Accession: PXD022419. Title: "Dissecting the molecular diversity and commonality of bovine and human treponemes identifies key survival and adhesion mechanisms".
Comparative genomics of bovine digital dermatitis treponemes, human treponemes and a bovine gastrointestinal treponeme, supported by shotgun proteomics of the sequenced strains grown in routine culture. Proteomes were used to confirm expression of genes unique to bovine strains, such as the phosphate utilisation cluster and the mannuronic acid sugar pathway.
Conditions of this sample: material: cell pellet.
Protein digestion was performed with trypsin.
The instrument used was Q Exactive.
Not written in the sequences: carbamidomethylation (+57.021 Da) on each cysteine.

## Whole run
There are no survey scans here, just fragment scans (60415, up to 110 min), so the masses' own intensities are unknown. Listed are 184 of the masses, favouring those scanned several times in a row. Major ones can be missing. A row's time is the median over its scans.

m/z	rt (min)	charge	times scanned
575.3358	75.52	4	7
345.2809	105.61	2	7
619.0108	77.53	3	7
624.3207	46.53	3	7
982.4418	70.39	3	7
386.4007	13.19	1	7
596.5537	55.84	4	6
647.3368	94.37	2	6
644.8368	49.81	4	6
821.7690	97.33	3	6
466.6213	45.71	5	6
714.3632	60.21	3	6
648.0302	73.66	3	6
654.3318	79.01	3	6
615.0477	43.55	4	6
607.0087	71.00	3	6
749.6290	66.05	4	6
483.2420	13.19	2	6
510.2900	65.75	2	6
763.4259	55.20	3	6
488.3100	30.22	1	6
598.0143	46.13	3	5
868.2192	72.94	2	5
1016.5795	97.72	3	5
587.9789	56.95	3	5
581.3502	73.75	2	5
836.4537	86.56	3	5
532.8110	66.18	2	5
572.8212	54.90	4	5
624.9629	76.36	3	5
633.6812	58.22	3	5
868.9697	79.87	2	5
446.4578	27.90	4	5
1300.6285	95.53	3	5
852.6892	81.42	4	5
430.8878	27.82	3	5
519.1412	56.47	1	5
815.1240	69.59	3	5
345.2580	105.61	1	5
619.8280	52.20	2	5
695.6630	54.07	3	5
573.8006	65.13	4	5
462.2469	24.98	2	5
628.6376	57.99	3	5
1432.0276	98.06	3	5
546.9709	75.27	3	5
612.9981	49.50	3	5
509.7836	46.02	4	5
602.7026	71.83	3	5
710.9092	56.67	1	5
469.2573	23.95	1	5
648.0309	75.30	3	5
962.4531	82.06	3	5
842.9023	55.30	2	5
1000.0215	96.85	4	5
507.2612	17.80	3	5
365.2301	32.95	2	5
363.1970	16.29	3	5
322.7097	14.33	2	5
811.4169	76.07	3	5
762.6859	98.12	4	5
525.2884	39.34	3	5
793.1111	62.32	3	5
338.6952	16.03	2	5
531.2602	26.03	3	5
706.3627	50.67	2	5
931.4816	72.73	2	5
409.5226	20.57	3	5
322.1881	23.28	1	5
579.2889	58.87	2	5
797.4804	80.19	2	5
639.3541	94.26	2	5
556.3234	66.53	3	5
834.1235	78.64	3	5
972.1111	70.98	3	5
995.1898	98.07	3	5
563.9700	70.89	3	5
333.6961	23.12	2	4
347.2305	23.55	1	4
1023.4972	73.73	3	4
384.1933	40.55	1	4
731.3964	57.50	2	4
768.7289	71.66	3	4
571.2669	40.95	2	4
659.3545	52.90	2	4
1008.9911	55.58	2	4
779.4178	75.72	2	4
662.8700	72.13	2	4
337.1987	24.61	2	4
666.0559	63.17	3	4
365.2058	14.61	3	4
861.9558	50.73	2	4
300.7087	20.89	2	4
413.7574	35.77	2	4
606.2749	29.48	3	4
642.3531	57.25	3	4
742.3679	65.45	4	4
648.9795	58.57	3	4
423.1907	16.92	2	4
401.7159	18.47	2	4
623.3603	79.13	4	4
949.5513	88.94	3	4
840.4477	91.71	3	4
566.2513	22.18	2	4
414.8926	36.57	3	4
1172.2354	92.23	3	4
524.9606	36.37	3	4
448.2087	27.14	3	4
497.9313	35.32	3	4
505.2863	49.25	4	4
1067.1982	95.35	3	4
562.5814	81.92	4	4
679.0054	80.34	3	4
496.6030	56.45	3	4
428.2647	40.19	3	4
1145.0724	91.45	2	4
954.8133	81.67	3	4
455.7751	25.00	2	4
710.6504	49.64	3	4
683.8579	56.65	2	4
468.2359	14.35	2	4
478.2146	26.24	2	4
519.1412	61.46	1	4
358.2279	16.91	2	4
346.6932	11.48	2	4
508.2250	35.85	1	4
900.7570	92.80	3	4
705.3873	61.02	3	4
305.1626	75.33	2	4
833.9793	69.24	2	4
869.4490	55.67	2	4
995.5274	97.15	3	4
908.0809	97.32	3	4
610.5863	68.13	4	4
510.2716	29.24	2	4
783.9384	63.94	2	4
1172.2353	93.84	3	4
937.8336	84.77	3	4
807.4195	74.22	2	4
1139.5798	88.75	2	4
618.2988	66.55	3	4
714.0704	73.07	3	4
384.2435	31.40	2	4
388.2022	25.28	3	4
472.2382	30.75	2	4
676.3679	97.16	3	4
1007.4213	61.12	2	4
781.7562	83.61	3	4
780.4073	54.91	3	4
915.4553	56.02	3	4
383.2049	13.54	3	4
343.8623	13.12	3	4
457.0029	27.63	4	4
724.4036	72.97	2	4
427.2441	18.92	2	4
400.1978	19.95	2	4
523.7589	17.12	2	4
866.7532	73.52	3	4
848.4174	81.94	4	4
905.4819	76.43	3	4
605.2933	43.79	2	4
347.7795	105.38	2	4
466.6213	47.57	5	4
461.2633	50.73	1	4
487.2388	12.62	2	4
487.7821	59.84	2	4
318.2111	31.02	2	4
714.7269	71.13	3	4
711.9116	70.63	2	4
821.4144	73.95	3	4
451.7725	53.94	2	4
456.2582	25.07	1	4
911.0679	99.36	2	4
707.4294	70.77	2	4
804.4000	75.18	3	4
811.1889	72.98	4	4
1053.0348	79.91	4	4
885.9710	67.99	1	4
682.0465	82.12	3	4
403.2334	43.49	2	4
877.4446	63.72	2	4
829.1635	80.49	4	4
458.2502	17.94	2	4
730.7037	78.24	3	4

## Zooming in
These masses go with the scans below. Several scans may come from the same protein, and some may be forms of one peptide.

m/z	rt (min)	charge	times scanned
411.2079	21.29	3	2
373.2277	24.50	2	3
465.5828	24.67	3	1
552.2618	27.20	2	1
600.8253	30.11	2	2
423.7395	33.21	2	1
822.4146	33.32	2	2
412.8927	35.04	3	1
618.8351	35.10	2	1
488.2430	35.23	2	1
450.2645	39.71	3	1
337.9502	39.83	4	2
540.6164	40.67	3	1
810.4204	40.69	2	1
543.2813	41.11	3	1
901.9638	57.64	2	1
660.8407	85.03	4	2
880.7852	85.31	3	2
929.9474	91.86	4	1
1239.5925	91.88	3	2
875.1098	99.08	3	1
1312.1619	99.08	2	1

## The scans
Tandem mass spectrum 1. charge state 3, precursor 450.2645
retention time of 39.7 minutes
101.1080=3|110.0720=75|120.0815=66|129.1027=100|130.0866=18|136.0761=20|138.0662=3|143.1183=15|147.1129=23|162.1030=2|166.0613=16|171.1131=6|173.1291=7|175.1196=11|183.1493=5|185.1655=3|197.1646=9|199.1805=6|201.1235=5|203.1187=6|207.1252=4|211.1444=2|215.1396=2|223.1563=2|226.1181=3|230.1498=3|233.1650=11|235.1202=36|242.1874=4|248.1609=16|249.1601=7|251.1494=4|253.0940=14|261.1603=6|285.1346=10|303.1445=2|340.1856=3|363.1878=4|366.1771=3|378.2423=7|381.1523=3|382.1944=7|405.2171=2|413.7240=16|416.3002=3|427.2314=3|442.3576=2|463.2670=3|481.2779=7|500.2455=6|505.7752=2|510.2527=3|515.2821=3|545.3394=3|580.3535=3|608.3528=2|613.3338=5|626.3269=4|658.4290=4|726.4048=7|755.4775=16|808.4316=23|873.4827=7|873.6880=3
Assignment: KIPHFLLHDTK (prob. 0.99)
Assignments: {"101.1080": "a(1)+", "110.0720": "Imm-H", "120.0815": "Imm-F", "129.1027": "y(1)-H2O+", "130.0866": "y(1)-NH3+", "147.1129": "y(1)+", "230.1498": "y(2)-H2O+", "242.1874": "b(2)+", "248.1609": "y(2)+", "363.1878": "y(3)+", "366.1771": "int(LHD)", "500.2455": "y(4)+", "505.7752": "y(8)++", "608.3528": "int(PHFLL)", "613.3338": "y(5)+", "873.4827": "y(7)+"}

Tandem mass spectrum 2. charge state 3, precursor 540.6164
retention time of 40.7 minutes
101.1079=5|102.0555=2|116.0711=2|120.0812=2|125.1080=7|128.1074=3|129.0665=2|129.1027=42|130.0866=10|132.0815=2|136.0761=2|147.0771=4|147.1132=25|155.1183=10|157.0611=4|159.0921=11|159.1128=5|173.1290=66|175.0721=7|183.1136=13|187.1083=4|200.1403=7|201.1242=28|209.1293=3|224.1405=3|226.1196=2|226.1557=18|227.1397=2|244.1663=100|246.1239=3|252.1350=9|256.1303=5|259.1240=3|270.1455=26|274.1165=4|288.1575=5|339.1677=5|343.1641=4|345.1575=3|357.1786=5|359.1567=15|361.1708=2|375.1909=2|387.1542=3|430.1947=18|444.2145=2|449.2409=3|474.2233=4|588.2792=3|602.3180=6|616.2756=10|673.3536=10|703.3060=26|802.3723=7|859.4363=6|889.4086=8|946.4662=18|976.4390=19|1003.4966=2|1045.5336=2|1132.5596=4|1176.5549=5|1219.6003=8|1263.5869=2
Assignment: LSSLSSVSWAKDDPK (prob. 0.99)
Assignments: {"101.1079": "Imm-K", "129.1027": "y(1)-H2O+", "130.0866": "y(1)-NH3+", "147.0771": "int(SS-CO)", "147.1132": "y(1)+", "157.0611": "int(SS-H2O)", "159.0921": "Imm-W", "159.1128": "int(SV-CO)", "173.1290": "a(2)+", "175.0721": "int(SS)", "183.1136": "b(2)-H2O+", "187.1083": "int(SV)", "200.1403": "int(AK)", "201.1242": "b(2)+", "226.1557": "y(2)-H2O+", "227.1397": "y(2)-NH3+", "244.1663": "y(2)+", "270.1455": "b(3)-H2O+", "288.1575": "b(3)+", "345.1575": "int(SWA)", "359.1567": "int(KDD)", "361.1708": "int(SSVS)", "375.1909": "int(SSLS)", "430.1947": "int(AKDD)", "474.2233": "y(4)+", "602.3180": "y(5)+", "673.3536": "y(6)+", "859.4363": "y(7)+", "946.4662": "y(8)+", "1045.5336": "y(9)+", "1132.5596": "y(10)+", "1219.6003": "y(11)+"}

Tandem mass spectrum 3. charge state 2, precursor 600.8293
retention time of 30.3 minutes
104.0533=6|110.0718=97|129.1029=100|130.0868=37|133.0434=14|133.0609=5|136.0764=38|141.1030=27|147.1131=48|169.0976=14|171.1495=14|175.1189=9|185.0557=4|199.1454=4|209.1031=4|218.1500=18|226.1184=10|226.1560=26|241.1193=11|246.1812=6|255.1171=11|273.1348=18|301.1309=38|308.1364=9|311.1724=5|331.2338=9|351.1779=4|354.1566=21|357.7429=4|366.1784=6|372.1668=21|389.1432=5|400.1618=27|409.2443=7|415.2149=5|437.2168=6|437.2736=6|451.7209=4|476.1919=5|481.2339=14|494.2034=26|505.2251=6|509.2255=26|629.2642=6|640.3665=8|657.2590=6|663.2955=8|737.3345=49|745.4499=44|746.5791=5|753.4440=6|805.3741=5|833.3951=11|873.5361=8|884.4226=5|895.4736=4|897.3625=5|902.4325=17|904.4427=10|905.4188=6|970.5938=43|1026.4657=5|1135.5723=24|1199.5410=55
Assignment: DDPKTAEILAK (prob. 0.90)
Assignments: {"129.1029": "y(1)-H2O+", "130.0868": "y(1)-NH3+", "147.1131": "y(1)+", "218.1500": "y(2)+", "331.2338": "y(3)+", "437.2736": "y(8)++", "745.4499": "y(7)+", "873.5361": "y(8)+", "970.5938": "y(9)+"}

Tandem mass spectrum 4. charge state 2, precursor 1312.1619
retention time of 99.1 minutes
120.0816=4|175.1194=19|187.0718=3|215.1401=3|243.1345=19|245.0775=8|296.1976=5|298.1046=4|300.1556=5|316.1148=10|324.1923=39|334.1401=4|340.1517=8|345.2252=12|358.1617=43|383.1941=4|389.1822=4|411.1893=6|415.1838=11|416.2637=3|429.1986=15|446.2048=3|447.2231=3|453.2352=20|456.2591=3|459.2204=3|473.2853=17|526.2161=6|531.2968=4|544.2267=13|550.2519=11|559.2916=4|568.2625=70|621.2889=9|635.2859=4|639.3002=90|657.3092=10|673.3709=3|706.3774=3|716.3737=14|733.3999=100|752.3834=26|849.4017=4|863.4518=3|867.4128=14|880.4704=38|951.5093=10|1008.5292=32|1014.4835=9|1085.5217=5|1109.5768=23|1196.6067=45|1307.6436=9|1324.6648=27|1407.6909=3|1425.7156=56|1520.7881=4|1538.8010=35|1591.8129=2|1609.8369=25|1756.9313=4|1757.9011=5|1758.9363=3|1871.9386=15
Assignment: [Gln->pyro-Glu]-QVLEDALDFALTQSTGAFPYGAGIR (prob. 0.99)
Assignments: {"120.0816": "Imm-F", "175.1194": "y(1)+", "187.0718": "int(DA)", "215.1401": "int(LT)", "243.1345": "int(LE)", "245.0775": "int(ED)", "296.1976": "a(3)+", "298.1046": "int(EDA-H2O)", "300.1556": "int(DAL)", "316.1148": "int(EDA)", "324.1923": "b(3)+", "334.1401": "int(DFA)", "340.1517": "int(LED-H2O)", "345.2252": "y(3)+", "358.1617": "int(LED)", "389.1822": "int(PYGA)", "415.1838": "int(DALD)", "416.2637": "y(4)+", "429.1986": "int(LEDA)", "446.2048": "int(PYGAG)", "447.2231": "int(ALDF)", "453.2352": "b(4)+", "456.2591": "y(5)-NH3+", "473.2853": "y(5)+", "550.2519": "b(5)-H2O+", "559.2916": "int(PYGAGI)", "568.2625": "b(5)+", "621.2889": "b(6)-H2O+", "639.3002": "b(6)+", "716.3737": "y(7)-NH3+", "733.3999": "y(7)+", "752.3834": "b(7)+", "849.4017": "b(8)-H2O+", "867.4128": "b(8)+", "880.4704": "y(8)+", "951.5093": "y(9)+", "1008.5292": "y(10)+", "1014.4835": "b(9)+", "1085.5217": "b(10)+", "1109.5768": "y(11)+", "1196.6067": "y(12)+", "1307.6436": "y(13)-NH3+", "1324.6648": "y(13)+", "1425.7156": "y(14)+", "1520.7881": "y(15)-H2O+", "1538.8010": "y(15)+", "1591.8129": "y(16)-H2O+", "1609.8369": "y(16)+", "1871.9386": "y(18)+"}

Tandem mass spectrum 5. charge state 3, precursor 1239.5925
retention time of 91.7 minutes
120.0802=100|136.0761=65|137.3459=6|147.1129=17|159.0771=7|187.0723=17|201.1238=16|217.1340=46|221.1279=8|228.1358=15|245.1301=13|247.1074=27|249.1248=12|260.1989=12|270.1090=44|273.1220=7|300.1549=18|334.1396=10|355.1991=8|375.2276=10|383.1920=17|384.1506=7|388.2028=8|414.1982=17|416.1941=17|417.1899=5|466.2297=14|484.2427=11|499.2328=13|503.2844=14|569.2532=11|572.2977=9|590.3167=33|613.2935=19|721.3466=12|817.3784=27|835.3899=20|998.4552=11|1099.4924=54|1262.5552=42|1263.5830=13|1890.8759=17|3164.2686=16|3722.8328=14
Assignment: ADINPGDITFADAYTFLPFGNTLYTYNMSGADIK (prob. 0.90)
Assignments: {"120.0802": "Imm-F", "136.0761": "Imm-Y", "147.1129": "y(1)+", "159.0771": "a(2)+", "187.0723": "b(2)+", "217.1340": "int(PF-CO)", "221.1279": "int(TF-CO)", "228.1358": "int(IN)", "245.1301": "int(PF)", "249.1248": "int(TF)", "260.1989": "y(2)+", "270.1090": "int(PGD)", "300.1549": "b(3)+", "334.1396": "int(FAD)", "375.2276": "y(3)+", "383.1920": "int(PGDI)", "384.1506": "int(NPGD)", "414.1982": "b(4)+", "416.1941": "int(PFGN)", "484.2427": "int(PGDIT)", "503.2844": "y(5)+", "572.2977": "y(6)-H2O+", "590.3167": "y(6)+", "721.3466": "y(7)+", "817.3784": "y(8)-H2O+", "835.3899": "y(8)+", "998.4552": "y(9)+", "1099.4924": "y(10)+", "1262.5552": "y(11)+"}

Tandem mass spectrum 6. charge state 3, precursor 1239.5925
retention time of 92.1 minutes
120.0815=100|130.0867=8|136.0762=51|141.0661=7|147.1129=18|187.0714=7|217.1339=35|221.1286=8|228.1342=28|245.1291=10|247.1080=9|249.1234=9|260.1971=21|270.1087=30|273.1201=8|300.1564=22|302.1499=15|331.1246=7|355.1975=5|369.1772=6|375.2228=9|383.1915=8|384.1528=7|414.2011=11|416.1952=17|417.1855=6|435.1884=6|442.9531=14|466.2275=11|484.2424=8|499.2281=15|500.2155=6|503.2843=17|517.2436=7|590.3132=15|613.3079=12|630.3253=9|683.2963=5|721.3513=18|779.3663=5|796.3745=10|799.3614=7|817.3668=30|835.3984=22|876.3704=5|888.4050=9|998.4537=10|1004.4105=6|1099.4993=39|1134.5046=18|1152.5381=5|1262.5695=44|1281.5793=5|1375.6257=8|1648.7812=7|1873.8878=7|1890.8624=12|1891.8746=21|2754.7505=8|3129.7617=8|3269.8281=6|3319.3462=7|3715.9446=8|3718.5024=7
The same precursor as scan 5 and at about the same time. The peaks in common include scan 5's y(3)+, y(5)+, y(6)+, y(7)+, y(8)+, y(9)+, y(10)+ and y(11)+.
Assignment: ADINPGDITFADAYTFLPFGNTLYTYNMSGADIK (prob. 0.90)
Assignments: {"120.0815": "Imm-F", "130.0867": "y(1)-NH3+", "136.0762": "Imm-Y", "147.1129": "y(1)+", "187.0714": "b(2)+", "217.1339": "int(PF-CO)", "221.1286": "int(TF-CO)", "228.1342": "int(IN)", "245.1291": "int(PF)", "249.1234": "int(TF)", "260.1971": "y(2)+", "270.1087": "int(PGD)", "273.1201": "int(GNT)", "300.1564": "b(3)+", "302.1499": "int(PFG)", "331.1246": "int(SGAD)", "375.2228": "y(3)+", "383.1915": "int(PGDI)", "384.1528": "int(NPGD)", "414.2011": "b(4)+", "416.1952": "int(PFGN)", "435.1884": "int(TFAD)", "484.2424": "int(PGDIT)", "503.2843": "y(5)+", "590.3132": "y(6)+", "630.3253": "int(PFGNTL)", "683.2963": "b(7)+", "721.3513": "y(7)+", "779.3663": "b(8)-NH3+", "796.3745": "b(8)+", "835.3984": "y(8)+", "998.4537": "y(9)+", "1099.4993": "y(10)+", "1262.5695": "y(11)+", "1873.8878": "y(17)-H2O+", "1891.8746": "y(17)+"}

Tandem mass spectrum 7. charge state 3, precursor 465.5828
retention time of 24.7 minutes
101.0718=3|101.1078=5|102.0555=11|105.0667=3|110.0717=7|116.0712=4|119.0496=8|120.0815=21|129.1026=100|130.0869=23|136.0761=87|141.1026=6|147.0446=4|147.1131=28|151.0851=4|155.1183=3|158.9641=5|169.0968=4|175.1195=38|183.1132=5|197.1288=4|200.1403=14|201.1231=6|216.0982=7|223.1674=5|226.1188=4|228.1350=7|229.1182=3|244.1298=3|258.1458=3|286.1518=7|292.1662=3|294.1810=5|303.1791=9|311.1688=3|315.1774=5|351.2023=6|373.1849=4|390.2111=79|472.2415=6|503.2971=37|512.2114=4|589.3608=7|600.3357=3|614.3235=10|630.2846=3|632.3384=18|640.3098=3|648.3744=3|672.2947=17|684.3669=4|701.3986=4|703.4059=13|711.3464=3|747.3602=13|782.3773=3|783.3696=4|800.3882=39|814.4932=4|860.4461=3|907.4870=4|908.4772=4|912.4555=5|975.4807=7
Assignment: YKKDLDELSQR (prob. 0.99)
Assignments: {"101.0718": "Imm-Q", "101.1078": "Imm-K", "102.0555": "Imm-E", "136.0761": "Imm-Y", "175.1195": "y(1)+", "183.1132": "int(LS-H2O)", "201.1231": "int(LS)", "216.0982": "int(SQ)", "229.1182": "int(DL)", "244.1298": "int(KD)", "286.1518": "y(2)-NH3+", "292.1662": "b(2)+", "303.1791": "y(2)+", "373.1849": "y(3)-NH3+", "390.2111": "y(3)+", "472.2415": "int(KDLD)", "503.2971": "y(4)+", "614.3235": "y(5)-H2O+", "632.3384": "y(5)+", "648.3744": "b(5)+", "747.3602": "y(6)+", "860.4461": "y(7)+", "975.4807": "y(8)+"}

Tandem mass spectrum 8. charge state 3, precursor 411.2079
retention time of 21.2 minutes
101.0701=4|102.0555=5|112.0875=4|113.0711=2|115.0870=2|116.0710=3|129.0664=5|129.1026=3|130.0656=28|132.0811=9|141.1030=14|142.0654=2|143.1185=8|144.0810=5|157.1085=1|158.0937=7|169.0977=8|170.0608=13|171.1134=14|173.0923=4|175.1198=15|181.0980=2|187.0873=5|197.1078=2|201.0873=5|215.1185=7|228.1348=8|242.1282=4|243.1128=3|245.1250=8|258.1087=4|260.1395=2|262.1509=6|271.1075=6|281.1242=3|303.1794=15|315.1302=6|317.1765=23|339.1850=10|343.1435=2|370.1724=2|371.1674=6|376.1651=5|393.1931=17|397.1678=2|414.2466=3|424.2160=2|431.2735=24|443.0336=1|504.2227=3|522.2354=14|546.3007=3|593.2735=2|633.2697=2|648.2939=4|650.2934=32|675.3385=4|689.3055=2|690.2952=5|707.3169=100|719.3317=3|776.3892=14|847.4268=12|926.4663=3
Assignment: WTPATEDQRK (prob. 0.90)
Assignments: {"101.0701": "Imm-Q", "102.0555": "Imm-E", "112.0875": "Imm-R-NH3", "129.1026": "y(1)-H2O+", "260.1395": "a(2)+", "414.2466": "y(3)-NH3+", "424.2160": "y(7)++", "431.2735": "y(3)+", "546.3007": "y(4)+", "675.3385": "y(5)+", "776.3892": "y(6)+", "847.4268": "y(7)+", "926.4663": "y(8)-H2O+"}
Probable second peptide in the scan: LGGAEMSR, charge 2, m/z 410.70; its peaks: b(2)+ 171.1134, y(1)+ 175.1198, b(3)+ 228.1348, y(2)+ 262.1509, y(3)+ 393.1931, y(4)+ 522.2354, y(5)+ 593.2735, y(6)+ 650.2934, y(7)+ 707.3169

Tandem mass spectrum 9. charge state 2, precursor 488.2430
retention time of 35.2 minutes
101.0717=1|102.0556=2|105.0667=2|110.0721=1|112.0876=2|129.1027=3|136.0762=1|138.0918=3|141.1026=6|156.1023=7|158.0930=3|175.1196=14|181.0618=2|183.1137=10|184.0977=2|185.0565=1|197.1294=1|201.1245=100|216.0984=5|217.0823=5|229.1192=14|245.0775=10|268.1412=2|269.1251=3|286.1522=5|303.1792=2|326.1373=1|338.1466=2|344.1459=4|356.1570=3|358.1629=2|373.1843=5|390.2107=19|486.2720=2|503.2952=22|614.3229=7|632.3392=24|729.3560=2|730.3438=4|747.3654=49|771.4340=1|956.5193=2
Against scan 7, this peptide measures about 419.26 Da lighter. The peaks in common include scan 7's y(1)+, y(2)+, y(3)+, y(4)+, y(5)+ and y(6)+. Moved by the same mass: scan 7's b(5)+ to 229.1192 (b(2)+ here).
Assignment: DLDELSQR (prob. 0.99)
Assignments: {"101.0717": "Imm-Q", "102.0556": "Imm-E", "112.0876": "Imm-R-NH3", "158.0930": "y(1)-NH3+", "175.1196": "y(1)+", "201.1245": "a(2)+", "216.0984": "int(SQ)", "217.0823": "int(DE-CO)", "229.1192": "b(2)+", "245.0775": "int(DE)", "286.1522": "y(2)-NH3+", "303.1792": "y(2)+", "326.1373": "b(3)-H2O+", "344.1459": "b(3)+", "358.1629": "int(LDE)", "373.1843": "y(3)-NH3+", "390.2107": "y(3)+", "486.2720": "y(4)-NH3+", "503.2952": "y(4)+", "614.3229": "y(5)-H2O+", "632.3392": "y(5)+", "729.3560": "y(6)-H2O+", "730.3438": "y(6)-NH3+", "747.3654": "y(6)+"}

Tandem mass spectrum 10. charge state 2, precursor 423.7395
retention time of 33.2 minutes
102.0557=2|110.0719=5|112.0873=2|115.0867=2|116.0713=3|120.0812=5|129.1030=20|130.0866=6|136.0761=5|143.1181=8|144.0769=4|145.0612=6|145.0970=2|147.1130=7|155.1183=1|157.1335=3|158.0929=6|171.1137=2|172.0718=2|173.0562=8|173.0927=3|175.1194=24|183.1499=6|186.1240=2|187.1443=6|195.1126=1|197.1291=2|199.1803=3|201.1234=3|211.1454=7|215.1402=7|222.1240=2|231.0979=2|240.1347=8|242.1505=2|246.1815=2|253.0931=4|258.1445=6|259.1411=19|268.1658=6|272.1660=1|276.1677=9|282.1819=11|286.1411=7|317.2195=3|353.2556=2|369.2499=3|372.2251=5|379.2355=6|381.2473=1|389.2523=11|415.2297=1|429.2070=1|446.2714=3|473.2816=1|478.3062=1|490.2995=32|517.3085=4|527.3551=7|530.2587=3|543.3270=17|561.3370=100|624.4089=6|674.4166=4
Assignment: DGIATITR (prob. 0.99)
Assignments: {"112.0873": "Imm-R-NH3", "143.1181": "int(GI-CO)", "145.0612": "a(2)+", "145.0970": "int(AT-CO)", "158.0929": "y(1)-NH3+", "171.1137": "int(GI)", "173.0562": "b(2)+", "173.0927": "int(AT)", "175.1194": "y(1)+", "187.1443": "int(TI-CO)", "197.1291": "int(TI-H2O)", "215.1402": "int(TI)", "242.1505": "int(GIA)", "258.1445": "a(3)+", "259.1411": "y(2)-NH3+", "272.1660": "y(5)-H2O++", "276.1677": "y(2)+", "286.1411": "b(3)+", "372.2251": "y(3)-NH3+", "389.2523": "y(3)+", "415.2297": "precursor-NH3++", "490.2995": "y(4)+", "543.3270": "y(5)-H2O+", "561.3370": "y(5)+", "674.4166": "y(6)+"}
Probable second peptide in the scan: TGKQDLPPLAVK, charge 3, m/z 422.92; its peaks: y(1)+ 147.1130, y(2)+ 246.1815, y(3)+ 317.2195, y(5)+ 527.3551, b(5)+ 530.2587, y(6)+ 624.4089

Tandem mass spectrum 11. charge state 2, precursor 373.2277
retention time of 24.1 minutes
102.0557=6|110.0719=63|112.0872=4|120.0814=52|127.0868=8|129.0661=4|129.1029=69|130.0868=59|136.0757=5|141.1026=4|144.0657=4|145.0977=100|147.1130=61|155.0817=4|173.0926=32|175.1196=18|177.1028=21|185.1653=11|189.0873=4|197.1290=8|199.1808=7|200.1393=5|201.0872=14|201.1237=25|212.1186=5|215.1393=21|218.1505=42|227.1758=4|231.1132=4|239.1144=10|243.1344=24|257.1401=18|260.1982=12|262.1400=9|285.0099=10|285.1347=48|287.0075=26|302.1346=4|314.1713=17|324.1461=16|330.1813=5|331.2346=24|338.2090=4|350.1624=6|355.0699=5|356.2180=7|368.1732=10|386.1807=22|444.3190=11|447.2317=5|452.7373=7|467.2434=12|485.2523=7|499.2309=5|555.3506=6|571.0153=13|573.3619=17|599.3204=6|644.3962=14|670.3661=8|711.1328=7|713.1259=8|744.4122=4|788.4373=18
Compared with scan 3, the neutral mass is about 455.20 Da lighter. Recurring here: that scan's y(1)+, y(2)+ and y(3)+.
Assignment: TAEILAK (prob. 0.99)
Assignments: {"102.0557": "Imm-E", "129.1029": "y(1)-H2O+", "130.0868": "y(1)-NH3+", "145.0977": "a(2)+", "147.1130": "y(1)+", "155.0817": "b(2)-H2O+", "173.0926": "b(2)+", "200.1393": "y(2)-H2O+", "201.1237": "y(2)-NH3+", "218.1505": "y(2)+", "302.1346": "b(3)+", "314.1713": "int(AEI)", "331.2346": "y(3)+", "338.2090": "int(EIL-H2O)", "356.2180": "int(EIL)", "444.3190": "y(4)+", "555.3506": "y(5)-H2O+", "573.3619": "y(5)+", "644.3962": "y(6)+"}

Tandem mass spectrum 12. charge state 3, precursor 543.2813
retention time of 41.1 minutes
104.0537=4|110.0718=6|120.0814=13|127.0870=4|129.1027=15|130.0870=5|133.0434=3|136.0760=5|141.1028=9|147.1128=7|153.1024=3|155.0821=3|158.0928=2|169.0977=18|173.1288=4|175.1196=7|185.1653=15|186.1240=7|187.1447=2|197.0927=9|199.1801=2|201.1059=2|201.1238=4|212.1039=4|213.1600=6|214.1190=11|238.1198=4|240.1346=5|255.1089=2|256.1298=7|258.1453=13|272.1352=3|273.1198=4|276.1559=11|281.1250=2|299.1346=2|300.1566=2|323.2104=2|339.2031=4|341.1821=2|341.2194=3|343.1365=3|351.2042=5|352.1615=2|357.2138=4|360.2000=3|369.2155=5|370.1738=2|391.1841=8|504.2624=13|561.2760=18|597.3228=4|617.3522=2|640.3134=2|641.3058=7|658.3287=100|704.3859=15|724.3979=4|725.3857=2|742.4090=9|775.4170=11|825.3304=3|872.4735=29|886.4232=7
Assignment: VIGSITGNPMPGGSANR (prob. 0.99)
Assignments: {"104.0537": "Imm-M", "127.0870": "int(PG-CO)", "155.0821": "int(PG)", "158.0928": "y(1)-NH3+", "173.1288": "int(SI-CO)", "175.1196": "y(1)+", "185.1653": "a(2)+", "201.1238": "int(SI)", "212.1039": "int(NP)", "213.1600": "b(2)+", "240.1346": "int(IGS-H2O)", "255.1089": "int(TGN-H2O)", "258.1453": "int(IGS)", "272.1352": "y(2)-NH3+", "273.1198": "int(TGN)", "299.1346": "int(PGGS)", "339.2031": "b(4)-H2O+", "357.2138": "b(4)+", "360.2000": "y(3)+", "370.1738": "int(TGNP)", "561.2760": "y(6)+", "640.3134": "y(7)-H2O+", "641.3058": "y(7)-NH3+", "658.3287": "y(7)+", "724.3979": "b(8)-H2O+", "725.3857": "b(8)-NH3+", "742.4090": "b(8)+", "886.4232": "y(9)+"}
Probable second peptide in the scan: VNPASIIDEK, charge 2, m/z 543.30; its peaks: y(1)+ 147.1128, b(2)+ 214.1190, y(2)+ 276.1559, y(3)+ 391.1841, y(5)+ 617.3522, y(6)+ 704.3859, y(7)+ 775.4170, y(8)+ 872.4735

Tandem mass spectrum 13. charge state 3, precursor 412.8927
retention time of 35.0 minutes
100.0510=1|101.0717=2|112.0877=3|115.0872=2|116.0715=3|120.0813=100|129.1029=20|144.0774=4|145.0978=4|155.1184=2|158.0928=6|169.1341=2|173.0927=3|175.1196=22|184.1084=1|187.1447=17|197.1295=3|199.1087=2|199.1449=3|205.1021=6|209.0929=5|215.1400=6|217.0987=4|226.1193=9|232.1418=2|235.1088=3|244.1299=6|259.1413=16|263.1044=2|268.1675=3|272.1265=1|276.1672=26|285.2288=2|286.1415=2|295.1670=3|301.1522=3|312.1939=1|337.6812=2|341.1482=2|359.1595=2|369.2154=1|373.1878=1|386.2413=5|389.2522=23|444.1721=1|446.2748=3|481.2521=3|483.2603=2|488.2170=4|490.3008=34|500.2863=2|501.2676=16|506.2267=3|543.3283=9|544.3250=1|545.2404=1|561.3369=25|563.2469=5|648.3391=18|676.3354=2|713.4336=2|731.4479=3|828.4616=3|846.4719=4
Against scan 10, the neutral mass is about 390.19 Da heavier. Shared peaks include scan 10's y(1)+, y(2)+, y(3)+, y(4)+ and y(5)+. Shifted by that mass: that scan's b(2)+ to 563.2469 (b(5)+ here), b(3)+ to 676.3354 (b(6)+ here).
Assignment: FDKDGIATITR (prob. 0.99)
Assignments: {"112.0877": "Imm-R-NH3", "120.0813": "Imm-F", "145.0978": "int(AT-CO)", "158.0928": "y(1)-NH3+", "173.0927": "int(AT)", "175.1196": "y(1)+", "187.1447": "int(TI-CO)", "197.1295": "int(TI-H2O)", "215.1400": "int(TI)", "235.1088": "a(2)+", "244.1299": "int(DK)", "259.1413": "y(2)-NH3+", "263.1044": "b(2)+", "276.1672": "y(2)+", "286.1415": "int(DGI)", "301.1522": "int(KDG)", "359.1595": "int(DKD)", "373.1878": "b(3)-H2O+", "389.2522": "y(3)+", "481.2521": "b(9)++", "488.2170": "b(4)-H2O+", "490.3008": "y(4)+", "506.2267": "b(4)+", "543.3283": "y(5)-H2O+", "545.2404": "b(5)-H2O+", "561.3369": "y(5)+", "563.2469": "b(5)+", "648.3391": "a(6)+", "676.3354": "b(6)+", "713.4336": "y(7)-H2O+", "731.4479": "y(7)+", "828.4616": "y(8)-H2O+", "846.4719": "y(8)+"}

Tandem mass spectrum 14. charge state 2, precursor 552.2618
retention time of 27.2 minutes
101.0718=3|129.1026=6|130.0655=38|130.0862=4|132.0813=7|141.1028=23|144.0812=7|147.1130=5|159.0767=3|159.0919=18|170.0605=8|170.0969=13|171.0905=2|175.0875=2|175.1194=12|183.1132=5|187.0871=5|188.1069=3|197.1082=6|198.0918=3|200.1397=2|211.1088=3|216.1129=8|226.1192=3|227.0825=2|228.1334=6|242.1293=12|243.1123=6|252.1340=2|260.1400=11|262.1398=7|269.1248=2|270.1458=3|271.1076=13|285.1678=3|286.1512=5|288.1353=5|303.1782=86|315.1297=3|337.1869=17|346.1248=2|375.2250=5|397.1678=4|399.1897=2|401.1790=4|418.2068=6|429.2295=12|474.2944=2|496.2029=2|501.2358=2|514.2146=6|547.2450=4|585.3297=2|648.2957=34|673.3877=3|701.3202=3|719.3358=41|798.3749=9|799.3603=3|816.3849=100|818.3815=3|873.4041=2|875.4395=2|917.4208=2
Relative to scan 8, the neutral mass is about 128.09 Da lighter. Moved by the same mass: scan 8's y(3)+ to 303.1782 (y(2)+ here), y(4)+ to 418.2068 (y(3)+ here), y(5)+ to 547.2450 (y(4)+ here), y(6)+ to 648.2957 (y(5)+ here), y(7)+ to 719.3358 (y(6)+ here).
Assignment: WTPATEDQR (prob. 0.99)
Assignments: {"101.0718": "Imm-Q", "159.0919": "Imm-W", "175.1194": "y(1)+", "252.1340": "int(TPA-H2O)", "260.1400": "a(2)+", "270.1458": "int(TPA)", "285.1678": "y(2)-H2O+", "286.1512": "y(2)-NH3+", "288.1353": "b(2)+", "303.1782": "y(2)+", "346.1248": "int(TED)", "399.1897": "int(PATE)", "401.1790": "y(3)-NH3+", "418.2068": "y(3)+", "514.2146": "int(PATED)", "547.2450": "y(4)+", "648.2957": "y(5)+", "701.3202": "y(6)-H2O+", "719.3358": "y(6)+", "798.3749": "y(7)-H2O+", "799.3603": "y(7)-NH3+", "816.3849": "y(7)+"}

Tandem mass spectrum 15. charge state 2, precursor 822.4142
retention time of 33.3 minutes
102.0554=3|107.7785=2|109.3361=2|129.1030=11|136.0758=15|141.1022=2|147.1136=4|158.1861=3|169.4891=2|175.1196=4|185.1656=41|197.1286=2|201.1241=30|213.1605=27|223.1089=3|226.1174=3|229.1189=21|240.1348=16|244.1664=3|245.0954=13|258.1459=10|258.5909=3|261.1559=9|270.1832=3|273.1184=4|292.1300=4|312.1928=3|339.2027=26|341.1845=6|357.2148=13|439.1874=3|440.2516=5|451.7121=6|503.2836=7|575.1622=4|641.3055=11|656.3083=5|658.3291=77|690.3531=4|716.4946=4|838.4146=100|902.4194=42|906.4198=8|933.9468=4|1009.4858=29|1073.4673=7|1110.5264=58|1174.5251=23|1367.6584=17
Compared with scan 12, this peptide measures about 15.99 Da heavier. The peaks in common include that scan's b(2)+, b(4)+, y(1)+ and y(7)+. Moved by the same mass: that scan's y(9)+ to 902.4194.
Assignment: VIGSITGNPM[Oxidation]PGGSANR (prob. 0.99)
Assignments: {"175.1196": "y(1)+", "185.1656": "a(2)+", "213.1605": "b(2)+", "240.1348": "int(IGS-H2O)", "258.1459": "int(IGS)", "270.1832": "b(3)+", "273.1184": "int(TGN)", "339.2027": "b(4)-H2O+", "357.2148": "b(4)+", "451.7121": "y(9)++", "641.3055": "y(7)-NH3+", "658.3291": "y(7)+", "838.4146": "y(9)-CH4SO+", "902.4194": "y(9)+", "1009.4858": "y(11)-CH4SO+", "1110.5264": "y(12)-CH4SO+", "1174.5251": "y(12)+"}

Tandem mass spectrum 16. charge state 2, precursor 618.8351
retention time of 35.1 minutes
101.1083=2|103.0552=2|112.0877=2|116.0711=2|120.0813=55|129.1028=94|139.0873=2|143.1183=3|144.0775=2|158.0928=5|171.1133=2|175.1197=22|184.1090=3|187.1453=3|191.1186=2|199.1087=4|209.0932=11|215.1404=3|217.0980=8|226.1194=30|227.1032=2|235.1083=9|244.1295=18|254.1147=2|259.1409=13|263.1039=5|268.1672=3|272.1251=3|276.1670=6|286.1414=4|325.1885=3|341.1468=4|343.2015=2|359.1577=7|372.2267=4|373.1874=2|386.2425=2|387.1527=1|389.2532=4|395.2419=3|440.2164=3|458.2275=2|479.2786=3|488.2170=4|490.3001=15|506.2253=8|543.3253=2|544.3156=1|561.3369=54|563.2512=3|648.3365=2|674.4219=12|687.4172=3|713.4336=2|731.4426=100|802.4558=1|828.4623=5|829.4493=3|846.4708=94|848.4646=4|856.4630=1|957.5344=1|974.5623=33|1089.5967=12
The same neutral mass as scan 13, at another charge and at about the same time. Recurring here: that scan's b(5)+, y(1)+, y(2)+, y(3)+, y(4)+, y(5)+, y(7)+ and y(8)+.
Assignment: FDKDGIATITR (prob. 0.99)
Assignments: {"101.1083": "Imm-K", "112.0877": "Imm-R-NH3", "120.0813": "Imm-F", "143.1183": "int(GI-CO)", "158.0928": "y(1)-NH3+", "171.1133": "int(GI)", "175.1197": "y(1)+", "187.1453": "int(TI-CO)", "215.1404": "int(TI)", "235.1083": "a(2)+", "244.1295": "int(DK)", "259.1409": "y(2)-NH3+", "263.1039": "b(2)+", "276.1670": "y(2)+", "286.1414": "int(DGI)", "343.2015": "int(GIAT)", "359.1577": "int(DKD)", "372.2267": "y(3)-NH3+", "373.1874": "b(3)-H2O+", "389.2532": "y(3)+", "479.2786": "y(9)-NH3++", "488.2170": "b(4)-H2O+", "490.3001": "y(4)+", "506.2253": "b(4)+", "543.3253": "y(5)-H2O+", "544.3156": "y(5)-NH3+", "561.3369": "y(5)+", "563.2512": "b(5)+", "674.4219": "y(6)+", "713.4336": "y(7)-H2O+", "731.4426": "y(7)+", "828.4623": "y(8)-H2O+", "829.4493": "y(8)-NH3+", "846.4708": "y(8)+", "957.5344": "y(9)-NH3+", "974.5623": "y(9)+", "1089.5967": "y(10)+"}

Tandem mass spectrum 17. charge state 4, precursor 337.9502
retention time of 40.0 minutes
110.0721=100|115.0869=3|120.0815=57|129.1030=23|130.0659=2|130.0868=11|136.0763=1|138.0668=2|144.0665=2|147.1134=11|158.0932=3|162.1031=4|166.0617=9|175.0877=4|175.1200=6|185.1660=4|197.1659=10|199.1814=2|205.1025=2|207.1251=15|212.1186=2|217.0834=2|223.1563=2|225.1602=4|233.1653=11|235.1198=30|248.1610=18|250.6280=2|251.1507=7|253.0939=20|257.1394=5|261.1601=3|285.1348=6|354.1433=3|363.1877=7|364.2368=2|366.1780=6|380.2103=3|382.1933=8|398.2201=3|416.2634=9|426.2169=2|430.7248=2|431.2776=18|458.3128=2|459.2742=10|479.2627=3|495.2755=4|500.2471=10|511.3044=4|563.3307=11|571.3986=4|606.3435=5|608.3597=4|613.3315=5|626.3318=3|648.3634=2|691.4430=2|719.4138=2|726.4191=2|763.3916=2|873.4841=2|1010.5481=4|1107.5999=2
Same neutral mass as scan 1, in a different charge state and at about the same time. Shared peaks include scan 1's y(1)+, y(2)+, y(3)+, y(4)+, y(5)+ and y(7)+.
Assignment: KIPHFLLHDTK (prob. 0.99)
Assignments: {"110.0721": "Imm-H", "120.0815": "Imm-F", "129.1030": "y(1)-H2O+", "130.0868": "y(1)-NH3+", "147.1134": "y(1)+", "207.1251": "int(PH-CO)", "217.0834": "int(DT)", "223.1563": "int(LH-CO)", "225.1602": "b(2)-NH3+", "233.1653": "int(FL-CO)", "235.1198": "int(PH)", "248.1610": "y(2)+", "250.6280": "y(4)++", "251.1507": "int(LH)", "253.0939": "int(HD)", "257.1394": "int(HF-CO)", "261.1601": "int(FL)", "285.1348": "int(HF)", "354.1433": "int(HDT)", "363.1877": "y(3)+", "364.2368": "int(LLH)", "366.1780": "int(LHD)", "398.2201": "int(HFL)", "416.2634": "b(7)-H2O++", "459.2742": "b(4)-NH3+", "479.2627": "int(LLHD)", "495.2755": "int(IPHF)", "500.2471": "y(4)+", "511.3044": "int(HFLL)", "606.3435": "b(5)-NH3+", "608.3597": "int(PHFLL)", "613.3315": "y(5)+", "726.4191": "y(6)+", "873.4841": "y(7)+", "1010.5481": "y(8)+", "1107.5999": "y(9)+"}

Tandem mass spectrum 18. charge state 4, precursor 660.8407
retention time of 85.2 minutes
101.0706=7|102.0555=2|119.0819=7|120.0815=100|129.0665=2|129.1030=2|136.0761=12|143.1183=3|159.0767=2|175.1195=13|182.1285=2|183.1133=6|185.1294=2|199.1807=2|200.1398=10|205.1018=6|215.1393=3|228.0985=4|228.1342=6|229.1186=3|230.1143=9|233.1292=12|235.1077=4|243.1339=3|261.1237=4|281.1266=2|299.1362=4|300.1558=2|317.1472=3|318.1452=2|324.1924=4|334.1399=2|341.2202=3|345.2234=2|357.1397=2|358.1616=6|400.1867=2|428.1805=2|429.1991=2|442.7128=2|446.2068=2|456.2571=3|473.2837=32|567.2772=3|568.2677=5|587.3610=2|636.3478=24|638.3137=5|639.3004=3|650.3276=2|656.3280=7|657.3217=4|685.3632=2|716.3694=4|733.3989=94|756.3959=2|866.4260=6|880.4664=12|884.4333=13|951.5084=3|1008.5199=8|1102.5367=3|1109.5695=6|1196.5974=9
Compared with scan 4, this peptide measures about 17.02 Da heavier. The peaks in common include scan 4's y(3)+, y(5)+, y(7)+, y(8)+, y(9)+, y(10)+, y(11)+ and y(12)+. Moved by the same mass: scan 4's b(3)+ to 341.2202, b(6)+ to 656.3280, b(8)+ to 884.4333, b(10)+ to 1102.5367.
Assignment: QVLEDALDFALTQSTGAFPYGAGIR (prob. 0.99)
Assignments: {"101.0706": "a(1)+", "102.0555": "Imm-E", "120.0815": "Imm-F", "129.0665": "int(GA)", "136.0761": "Imm-Y", "159.0767": "int(TG)", "175.1195": "y(1)+", "185.1294": "int(AL)", "200.1398": "a(2)+", "215.1393": "int(LT)", "228.1342": "b(2)+", "229.1186": "int(LD)", "230.1143": "int(TQ)", "233.1292": "int(PY-CO)", "243.1339": "int(LE)", "261.1237": "int(PY)", "299.1362": "int(TQS-H2O)", "300.1558": "int(DAL)", "317.1472": "int(TQS)", "318.1452": "int(PYG)", "324.1924": "b(3)-NH3+", "334.1399": "int(DFA)", "341.2202": "b(3)+", "345.2234": "y(3)+", "358.1616": "int(LED)", "429.1991": "int(LEDA)", "446.2068": "int(PYGAG)", "456.2571": "y(5)-NH3+", "473.2837": "y(5)+", "567.2772": "b(5)-H2O+", "568.2677": "b(5)-NH3+", "636.3478": "y(6)+", "638.3137": "b(6)-H2O+", "639.3004": "b(6)-NH3+", "656.3280": "b(6)+", "716.3694": "y(7)-NH3+", "733.3989": "y(7)+", "866.4260": "b(8)-H2O+", "880.4664": "y(8)+", "884.4333": "b(8)+", "951.5084": "y(9)+", "1008.5199": "y(10)+", "1102.5367": "b(10)+", "1109.5695": "y(11)+", "1196.5974": "y(12)+"}

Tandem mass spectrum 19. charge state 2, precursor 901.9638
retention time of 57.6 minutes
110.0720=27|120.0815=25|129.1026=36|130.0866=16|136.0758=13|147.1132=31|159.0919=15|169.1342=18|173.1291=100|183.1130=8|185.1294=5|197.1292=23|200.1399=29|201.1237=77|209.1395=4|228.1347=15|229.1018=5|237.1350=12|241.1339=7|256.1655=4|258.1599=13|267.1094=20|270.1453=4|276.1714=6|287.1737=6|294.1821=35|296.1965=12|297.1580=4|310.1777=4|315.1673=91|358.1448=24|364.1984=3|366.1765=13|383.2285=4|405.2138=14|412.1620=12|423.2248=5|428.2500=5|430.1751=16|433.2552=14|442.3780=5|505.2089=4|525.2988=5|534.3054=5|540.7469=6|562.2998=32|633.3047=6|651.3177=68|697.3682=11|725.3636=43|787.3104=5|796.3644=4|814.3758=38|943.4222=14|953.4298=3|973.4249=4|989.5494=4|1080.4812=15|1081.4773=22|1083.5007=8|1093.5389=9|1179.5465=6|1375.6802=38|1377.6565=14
Assignment: SLNLPVVHEYPMEFK (prob. 0.99)
Assignments: {"110.0720": "Imm-H", "120.0815": "Imm-F", "129.1026": "y(1)-H2O+", "130.0866": "y(1)-NH3+", "136.0758": "Imm-Y", "147.1132": "y(1)+", "169.1342": "int(PV-CO)", "173.1291": "a(2)+", "183.1130": "b(2)-H2O+", "197.1292": "int(PV)", "200.1399": "int(LN-CO)", "201.1237": "b(2)+", "209.1395": "int(VH-CO)", "228.1347": "int(LN)", "229.1018": "int(PM)", "237.1350": "int(VH)", "267.1094": "int(HE)", "276.1714": "y(2)-H2O+", "287.1737": "a(3)+", "294.1821": "y(2)+", "296.1965": "int(PVV)", "297.1580": "b(3)-H2O+", "315.1673": "b(3)+", "358.1448": "int(PME)", "366.1765": "int(VHE)", "405.2138": "y(3)-H2O+", "412.1620": "int(HEY-H2O)", "423.2248": "y(3)+", "428.2500": "b(4)+", "430.1751": "int(HEY)", "433.2552": "int(PVVH)", "505.2089": "int(PMEF)", "525.2988": "b(5)+", "540.7469": "y(8)++", "562.2998": "int(PVVHE)", "633.3047": "y(5)-H2O+", "651.3177": "y(5)+", "725.3636": "int(PVVHEY)", "796.3644": "y(6)-H2O+", "814.3758": "y(6)+", "943.4222": "y(7)+", "989.5494": "b(9)+", "1080.4812": "y(8)+", "1179.5465": "y(9)+", "1375.6802": "y(11)+"}

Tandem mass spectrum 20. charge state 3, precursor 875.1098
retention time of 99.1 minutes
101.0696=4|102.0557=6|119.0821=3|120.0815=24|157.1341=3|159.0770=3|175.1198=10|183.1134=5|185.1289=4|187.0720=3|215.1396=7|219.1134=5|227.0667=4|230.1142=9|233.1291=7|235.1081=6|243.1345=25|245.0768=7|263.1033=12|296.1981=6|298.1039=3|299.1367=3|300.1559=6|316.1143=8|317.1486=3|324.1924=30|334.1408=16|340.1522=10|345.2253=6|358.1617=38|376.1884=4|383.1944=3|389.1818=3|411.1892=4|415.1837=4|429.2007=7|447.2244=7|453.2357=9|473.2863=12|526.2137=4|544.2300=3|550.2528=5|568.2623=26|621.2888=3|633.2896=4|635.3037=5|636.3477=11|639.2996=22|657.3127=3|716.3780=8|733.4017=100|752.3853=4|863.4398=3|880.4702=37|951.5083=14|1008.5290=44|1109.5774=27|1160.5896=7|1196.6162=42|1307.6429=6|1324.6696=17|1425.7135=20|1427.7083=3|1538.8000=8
Same neutral mass as scan 4, at another charge and at about the same time. The peaks in common include that scan's y(8)+, y(9)+, y(10)+, y(11)+, y(12)+, y(13)+, y(14)+ and y(15)+.
Assignment: [Gln->pyro-Glu]-QVLEDALDFALTQSTGAFPYGAGIR (prob. 0.99)
Assignments: {"101.0696": "Imm-Q", "102.0557": "Imm-E", "120.0815": "Imm-F", "157.1341": "int(AL-CO)", "159.0770": "int(TG)", "175.1198": "y(1)+", "183.1134": "a(2)+", "185.1289": "int(AL)", "187.0720": "int(DA)", "215.1396": "int(LT)", "219.1134": "int(FA)", "227.0667": "int(ED-H2O)", "230.1142": "int(TQ)", "235.1081": "int(DF-CO)", "243.1345": "int(LE)", "245.0768": "int(ED)", "263.1033": "int(DF)", "296.1981": "a(3)+", "298.1039": "int(EDA-H2O)", "299.1367": "int(TQS-H2O)", "300.1559": "int(DAL)", "316.1143": "int(EDA)", "317.1486": "int(TQS)", "324.1924": "b(3)+", "334.1408": "int(DFA)", "340.1522": "int(LED-H2O)", "345.2253": "y(3)+", "358.1617": "int(LED)", "376.1884": "int(LDF)", "389.1818": "int(PYGA)", "415.1837": "int(DALD)", "429.2007": "int(LEDA)", "447.2244": "int(ALDF)", "453.2357": "b(4)+", "473.2863": "y(5)+", "550.2528": "b(5)-H2O+", "568.2623": "b(5)+", "621.2888": "b(6)-H2O+", "636.3477": "y(6)+", "639.2996": "b(6)+", "716.3780": "y(7)-NH3+", "733.4017": "y(7)+", "752.3853": "b(7)+", "863.4398": "y(8)-NH3+", "880.4702": "y(8)+", "951.5083": "y(9)+", "1008.5290": "y(10)+", "1109.5774": "y(11)+", "1196.6162": "y(12)+", "1307.6429": "y(13)-NH3+", "1324.6696": "y(13)+", "1425.7135": "y(14)+", "1427.7083": "b(13)+", "1538.8000": "y(15)+"}

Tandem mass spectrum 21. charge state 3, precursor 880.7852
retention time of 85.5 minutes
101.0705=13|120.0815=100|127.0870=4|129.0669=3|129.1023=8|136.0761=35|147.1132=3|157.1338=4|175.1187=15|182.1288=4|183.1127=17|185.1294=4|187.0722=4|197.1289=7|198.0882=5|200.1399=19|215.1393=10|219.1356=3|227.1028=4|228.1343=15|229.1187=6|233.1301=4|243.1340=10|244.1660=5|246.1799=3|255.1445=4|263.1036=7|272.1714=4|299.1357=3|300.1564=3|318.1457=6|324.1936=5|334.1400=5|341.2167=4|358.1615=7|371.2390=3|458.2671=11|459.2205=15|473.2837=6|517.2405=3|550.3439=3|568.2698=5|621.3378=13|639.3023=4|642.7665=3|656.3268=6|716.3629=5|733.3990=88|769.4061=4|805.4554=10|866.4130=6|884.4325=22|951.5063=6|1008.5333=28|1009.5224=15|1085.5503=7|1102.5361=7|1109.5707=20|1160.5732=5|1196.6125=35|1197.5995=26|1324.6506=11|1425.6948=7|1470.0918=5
The same neutral mass as scan 18, in a different charge state and at about the same time. Shared peaks include scan 18's b(10)+, y(1)+, y(5)+, y(7)+, y(9)+, y(10)+, y(11)+ and y(12)+.
Assignment: QVLEDALDFALTQSTGAFPYGAGIR (prob. 0.99)
Assignments: {"101.0705": "a(1)+", "120.0815": "Imm-F", "129.0669": "int(GA)", "136.0761": "Imm-Y", "157.1338": "int(AL-CO)", "175.1187": "y(1)+", "185.1294": "int(AL)", "187.0722": "int(DA)", "197.1289": "int(LT-H2O)", "200.1399": "a(2)+", "215.1393": "int(LT)", "228.1343": "b(2)+", "229.1187": "int(LD)", "243.1340": "int(LE)", "263.1036": "int(DF)", "300.1564": "int(DAL)", "318.1457": "int(PYG)", "324.1936": "b(3)-NH3+", "334.1400": "int(DFA)", "341.2167": "b(3)+", "358.1615": "int(LED)", "473.2837": "y(5)+", "568.2698": "b(5)-NH3+", "639.3023": "b(6)-NH3+", "656.3268": "b(6)+", "716.3629": "y(7)-NH3+", "733.3990": "y(7)+", "769.4061": "b(7)+", "866.4130": "b(8)-H2O+", "884.4325": "b(8)+", "951.5063": "y(9)+", "1008.5333": "y(10)+", "1102.5361": "b(10)+", "1109.5707": "y(11)+", "1196.6125": "y(12)+", "1197.5995": "b(11)-H2O+", "1324.6506": "y(13)+", "1425.6948": "y(14)+"}

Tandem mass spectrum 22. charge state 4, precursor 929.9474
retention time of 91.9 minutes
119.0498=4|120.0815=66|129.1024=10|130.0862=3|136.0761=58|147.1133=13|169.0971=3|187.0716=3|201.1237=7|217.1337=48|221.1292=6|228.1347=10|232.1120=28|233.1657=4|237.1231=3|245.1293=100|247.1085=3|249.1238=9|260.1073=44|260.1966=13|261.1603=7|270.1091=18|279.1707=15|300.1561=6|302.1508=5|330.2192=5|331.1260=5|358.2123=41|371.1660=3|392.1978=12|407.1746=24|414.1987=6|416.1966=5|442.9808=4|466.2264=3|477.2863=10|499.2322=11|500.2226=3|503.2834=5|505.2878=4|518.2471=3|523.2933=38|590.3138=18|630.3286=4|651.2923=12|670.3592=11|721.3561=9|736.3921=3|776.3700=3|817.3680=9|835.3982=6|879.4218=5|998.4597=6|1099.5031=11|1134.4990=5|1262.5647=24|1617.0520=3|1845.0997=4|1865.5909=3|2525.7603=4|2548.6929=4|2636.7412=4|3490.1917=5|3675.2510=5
The same neutral mass as scan 5, in a different charge state and at about the same time. Recurring here: scan 5's y(2)+, y(5)+, y(6)+, y(7)+, y(8)+, y(9)+, y(10)+ and y(11)+.
Assignment: ADINPGDITFADAYTFLPFGNTLYTYNMSGADIK (prob. 0.90)
Assignments: {"120.0815": "Imm-F", "129.1024": "y(1)-H2O+", "130.0862": "y(1)-NH3+", "136.0761": "Imm-Y", "147.1133": "y(1)+", "187.0716": "b(2)+", "260.1966": "y(2)+", "270.1091": "int(PGD)", "300.1561": "b(3)+", "302.1508": "int(PFG)", "331.1260": "int(SGAD)", "358.2123": "int(FLP)", "414.1987": "b(4)+", "416.1966": "int(PFGN)", "503.2834": "y(5)+", "590.3138": "y(6)+", "630.3286": "int(PFGNTL)", "721.3561": "y(7)+", "835.3982": "y(8)+", "879.4218": "b(9)-H2O+", "998.4597": "y(9)+", "1099.5031": "y(10)+", "1262.5647": "y(11)+"}

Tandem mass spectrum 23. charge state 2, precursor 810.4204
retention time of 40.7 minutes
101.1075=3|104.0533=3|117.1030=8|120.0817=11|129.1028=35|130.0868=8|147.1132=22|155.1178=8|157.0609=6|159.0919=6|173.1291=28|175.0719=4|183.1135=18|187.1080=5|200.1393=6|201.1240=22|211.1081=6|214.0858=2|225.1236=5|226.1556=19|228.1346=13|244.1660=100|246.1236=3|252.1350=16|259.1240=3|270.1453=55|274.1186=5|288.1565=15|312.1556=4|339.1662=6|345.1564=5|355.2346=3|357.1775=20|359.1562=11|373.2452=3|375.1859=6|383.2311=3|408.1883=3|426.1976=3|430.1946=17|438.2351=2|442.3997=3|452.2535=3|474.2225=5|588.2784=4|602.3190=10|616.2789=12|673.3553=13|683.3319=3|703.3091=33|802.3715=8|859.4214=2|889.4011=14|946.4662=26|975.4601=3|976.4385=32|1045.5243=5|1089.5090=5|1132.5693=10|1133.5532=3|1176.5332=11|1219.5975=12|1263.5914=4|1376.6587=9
The same neutral mass as scan 2, in a different charge state and at about the same time. The peaks in common include scan 2's y(2)+, y(4)+, y(5)+, y(6)+, y(8)+, y(9)+, y(10)+ and y(11)+.
Assignment: LSSLSSVSWAKDDPK (prob. 0.99)
Assignments: {"101.1075": "Imm-K", "129.1028": "y(1)-H2O+", "130.0868": "y(1)-NH3+", "147.1132": "y(1)+", "157.0609": "int(SS-H2O)", "159.0919": "Imm-W", "173.1291": "a(2)+", "175.0719": "int(SS)", "183.1135": "b(2)-H2O+", "187.1080": "int(SV)", "200.1393": "int(AK)", "201.1240": "b(2)+", "226.1556": "y(2)-H2O+", "244.1660": "y(2)+", "246.1236": "int(SW-CO)", "270.1453": "b(3)-H2O+", "274.1186": "int(SW)", "288.1565": "b(3)+", "345.1564": "int(SWA)", "359.1562": "int(KDD)", "375.1859": "int(SSLS)", "383.2311": "b(4)-H2O+", "430.1946": "int(AKDD)", "474.2225": "y(4)+", "602.3190": "y(5)+", "673.3553": "y(6)+", "946.4662": "y(8)+", "1045.5243": "y(9)+", "1132.5693": "y(10)+", "1219.5975": "y(11)+", "1376.6587": "b(13)+"}

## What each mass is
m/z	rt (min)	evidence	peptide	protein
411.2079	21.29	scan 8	WTPATEDQRK	nadN
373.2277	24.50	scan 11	TAEILAK	nadN
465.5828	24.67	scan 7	YKKDLDELSQR	nadN
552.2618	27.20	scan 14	WTPATEDQR	nadN
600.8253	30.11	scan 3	DDPKTAEILAK	nadN
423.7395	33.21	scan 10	DGIATITR	nadN
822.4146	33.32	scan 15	VIGSITGNPM[Oxidation]PGGSANR	nadN
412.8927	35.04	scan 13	FDKDGIATITR	nadN
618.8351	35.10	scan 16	FDKDGIATITR	nadN
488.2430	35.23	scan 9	DLDELSQR	nadN
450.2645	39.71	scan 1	KIPHFLLHDTK	nadN
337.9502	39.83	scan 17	KIPHFLLHDTK	nadN
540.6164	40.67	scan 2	LSSLSSVSWAKDDPK	nadN
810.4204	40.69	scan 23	LSSLSSVSWAKDDPK	nadN
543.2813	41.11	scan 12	VIGSITGNPMPGGSANR	nadN
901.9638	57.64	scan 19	SLNLPVVHEYPMEFK	nadN
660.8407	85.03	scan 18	QVLEDALDFALTQSTGAFPYGAGIR	nadN
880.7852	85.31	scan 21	QVLEDALDFALTQSTGAFPYGAGIR	nadN
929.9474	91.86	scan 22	ADINPGDITFADAYTFLPFGNTLYTYNMSGADIK	nadN
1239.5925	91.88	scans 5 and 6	ADINPGDITFADAYTFLPFGNTLYTYNMSGADIK	nadN
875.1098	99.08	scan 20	[Gln->pyro-Glu]-QVLEDALDFALTQSTGAFPYGAGIR	nadN
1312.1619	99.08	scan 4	[Gln->pyro-Glu]-QVLEDALDFALTQSTGAFPYGAGIR	nadN

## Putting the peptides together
- Scans 1, 2, 3, 4, 5, 6, 7, 8, 9, 10, 11, 12, 13, 14, 15, 16, 17, 18, 19, 20, 21, 22 and 23: 14 peptides of NAD nucleotidase (nadN, A0AAE6ISJ6, Treponema phagedenis). These scans cover residues 263-277, 303-324, 333-342, 348-397 and 438-496 of its 595 residues.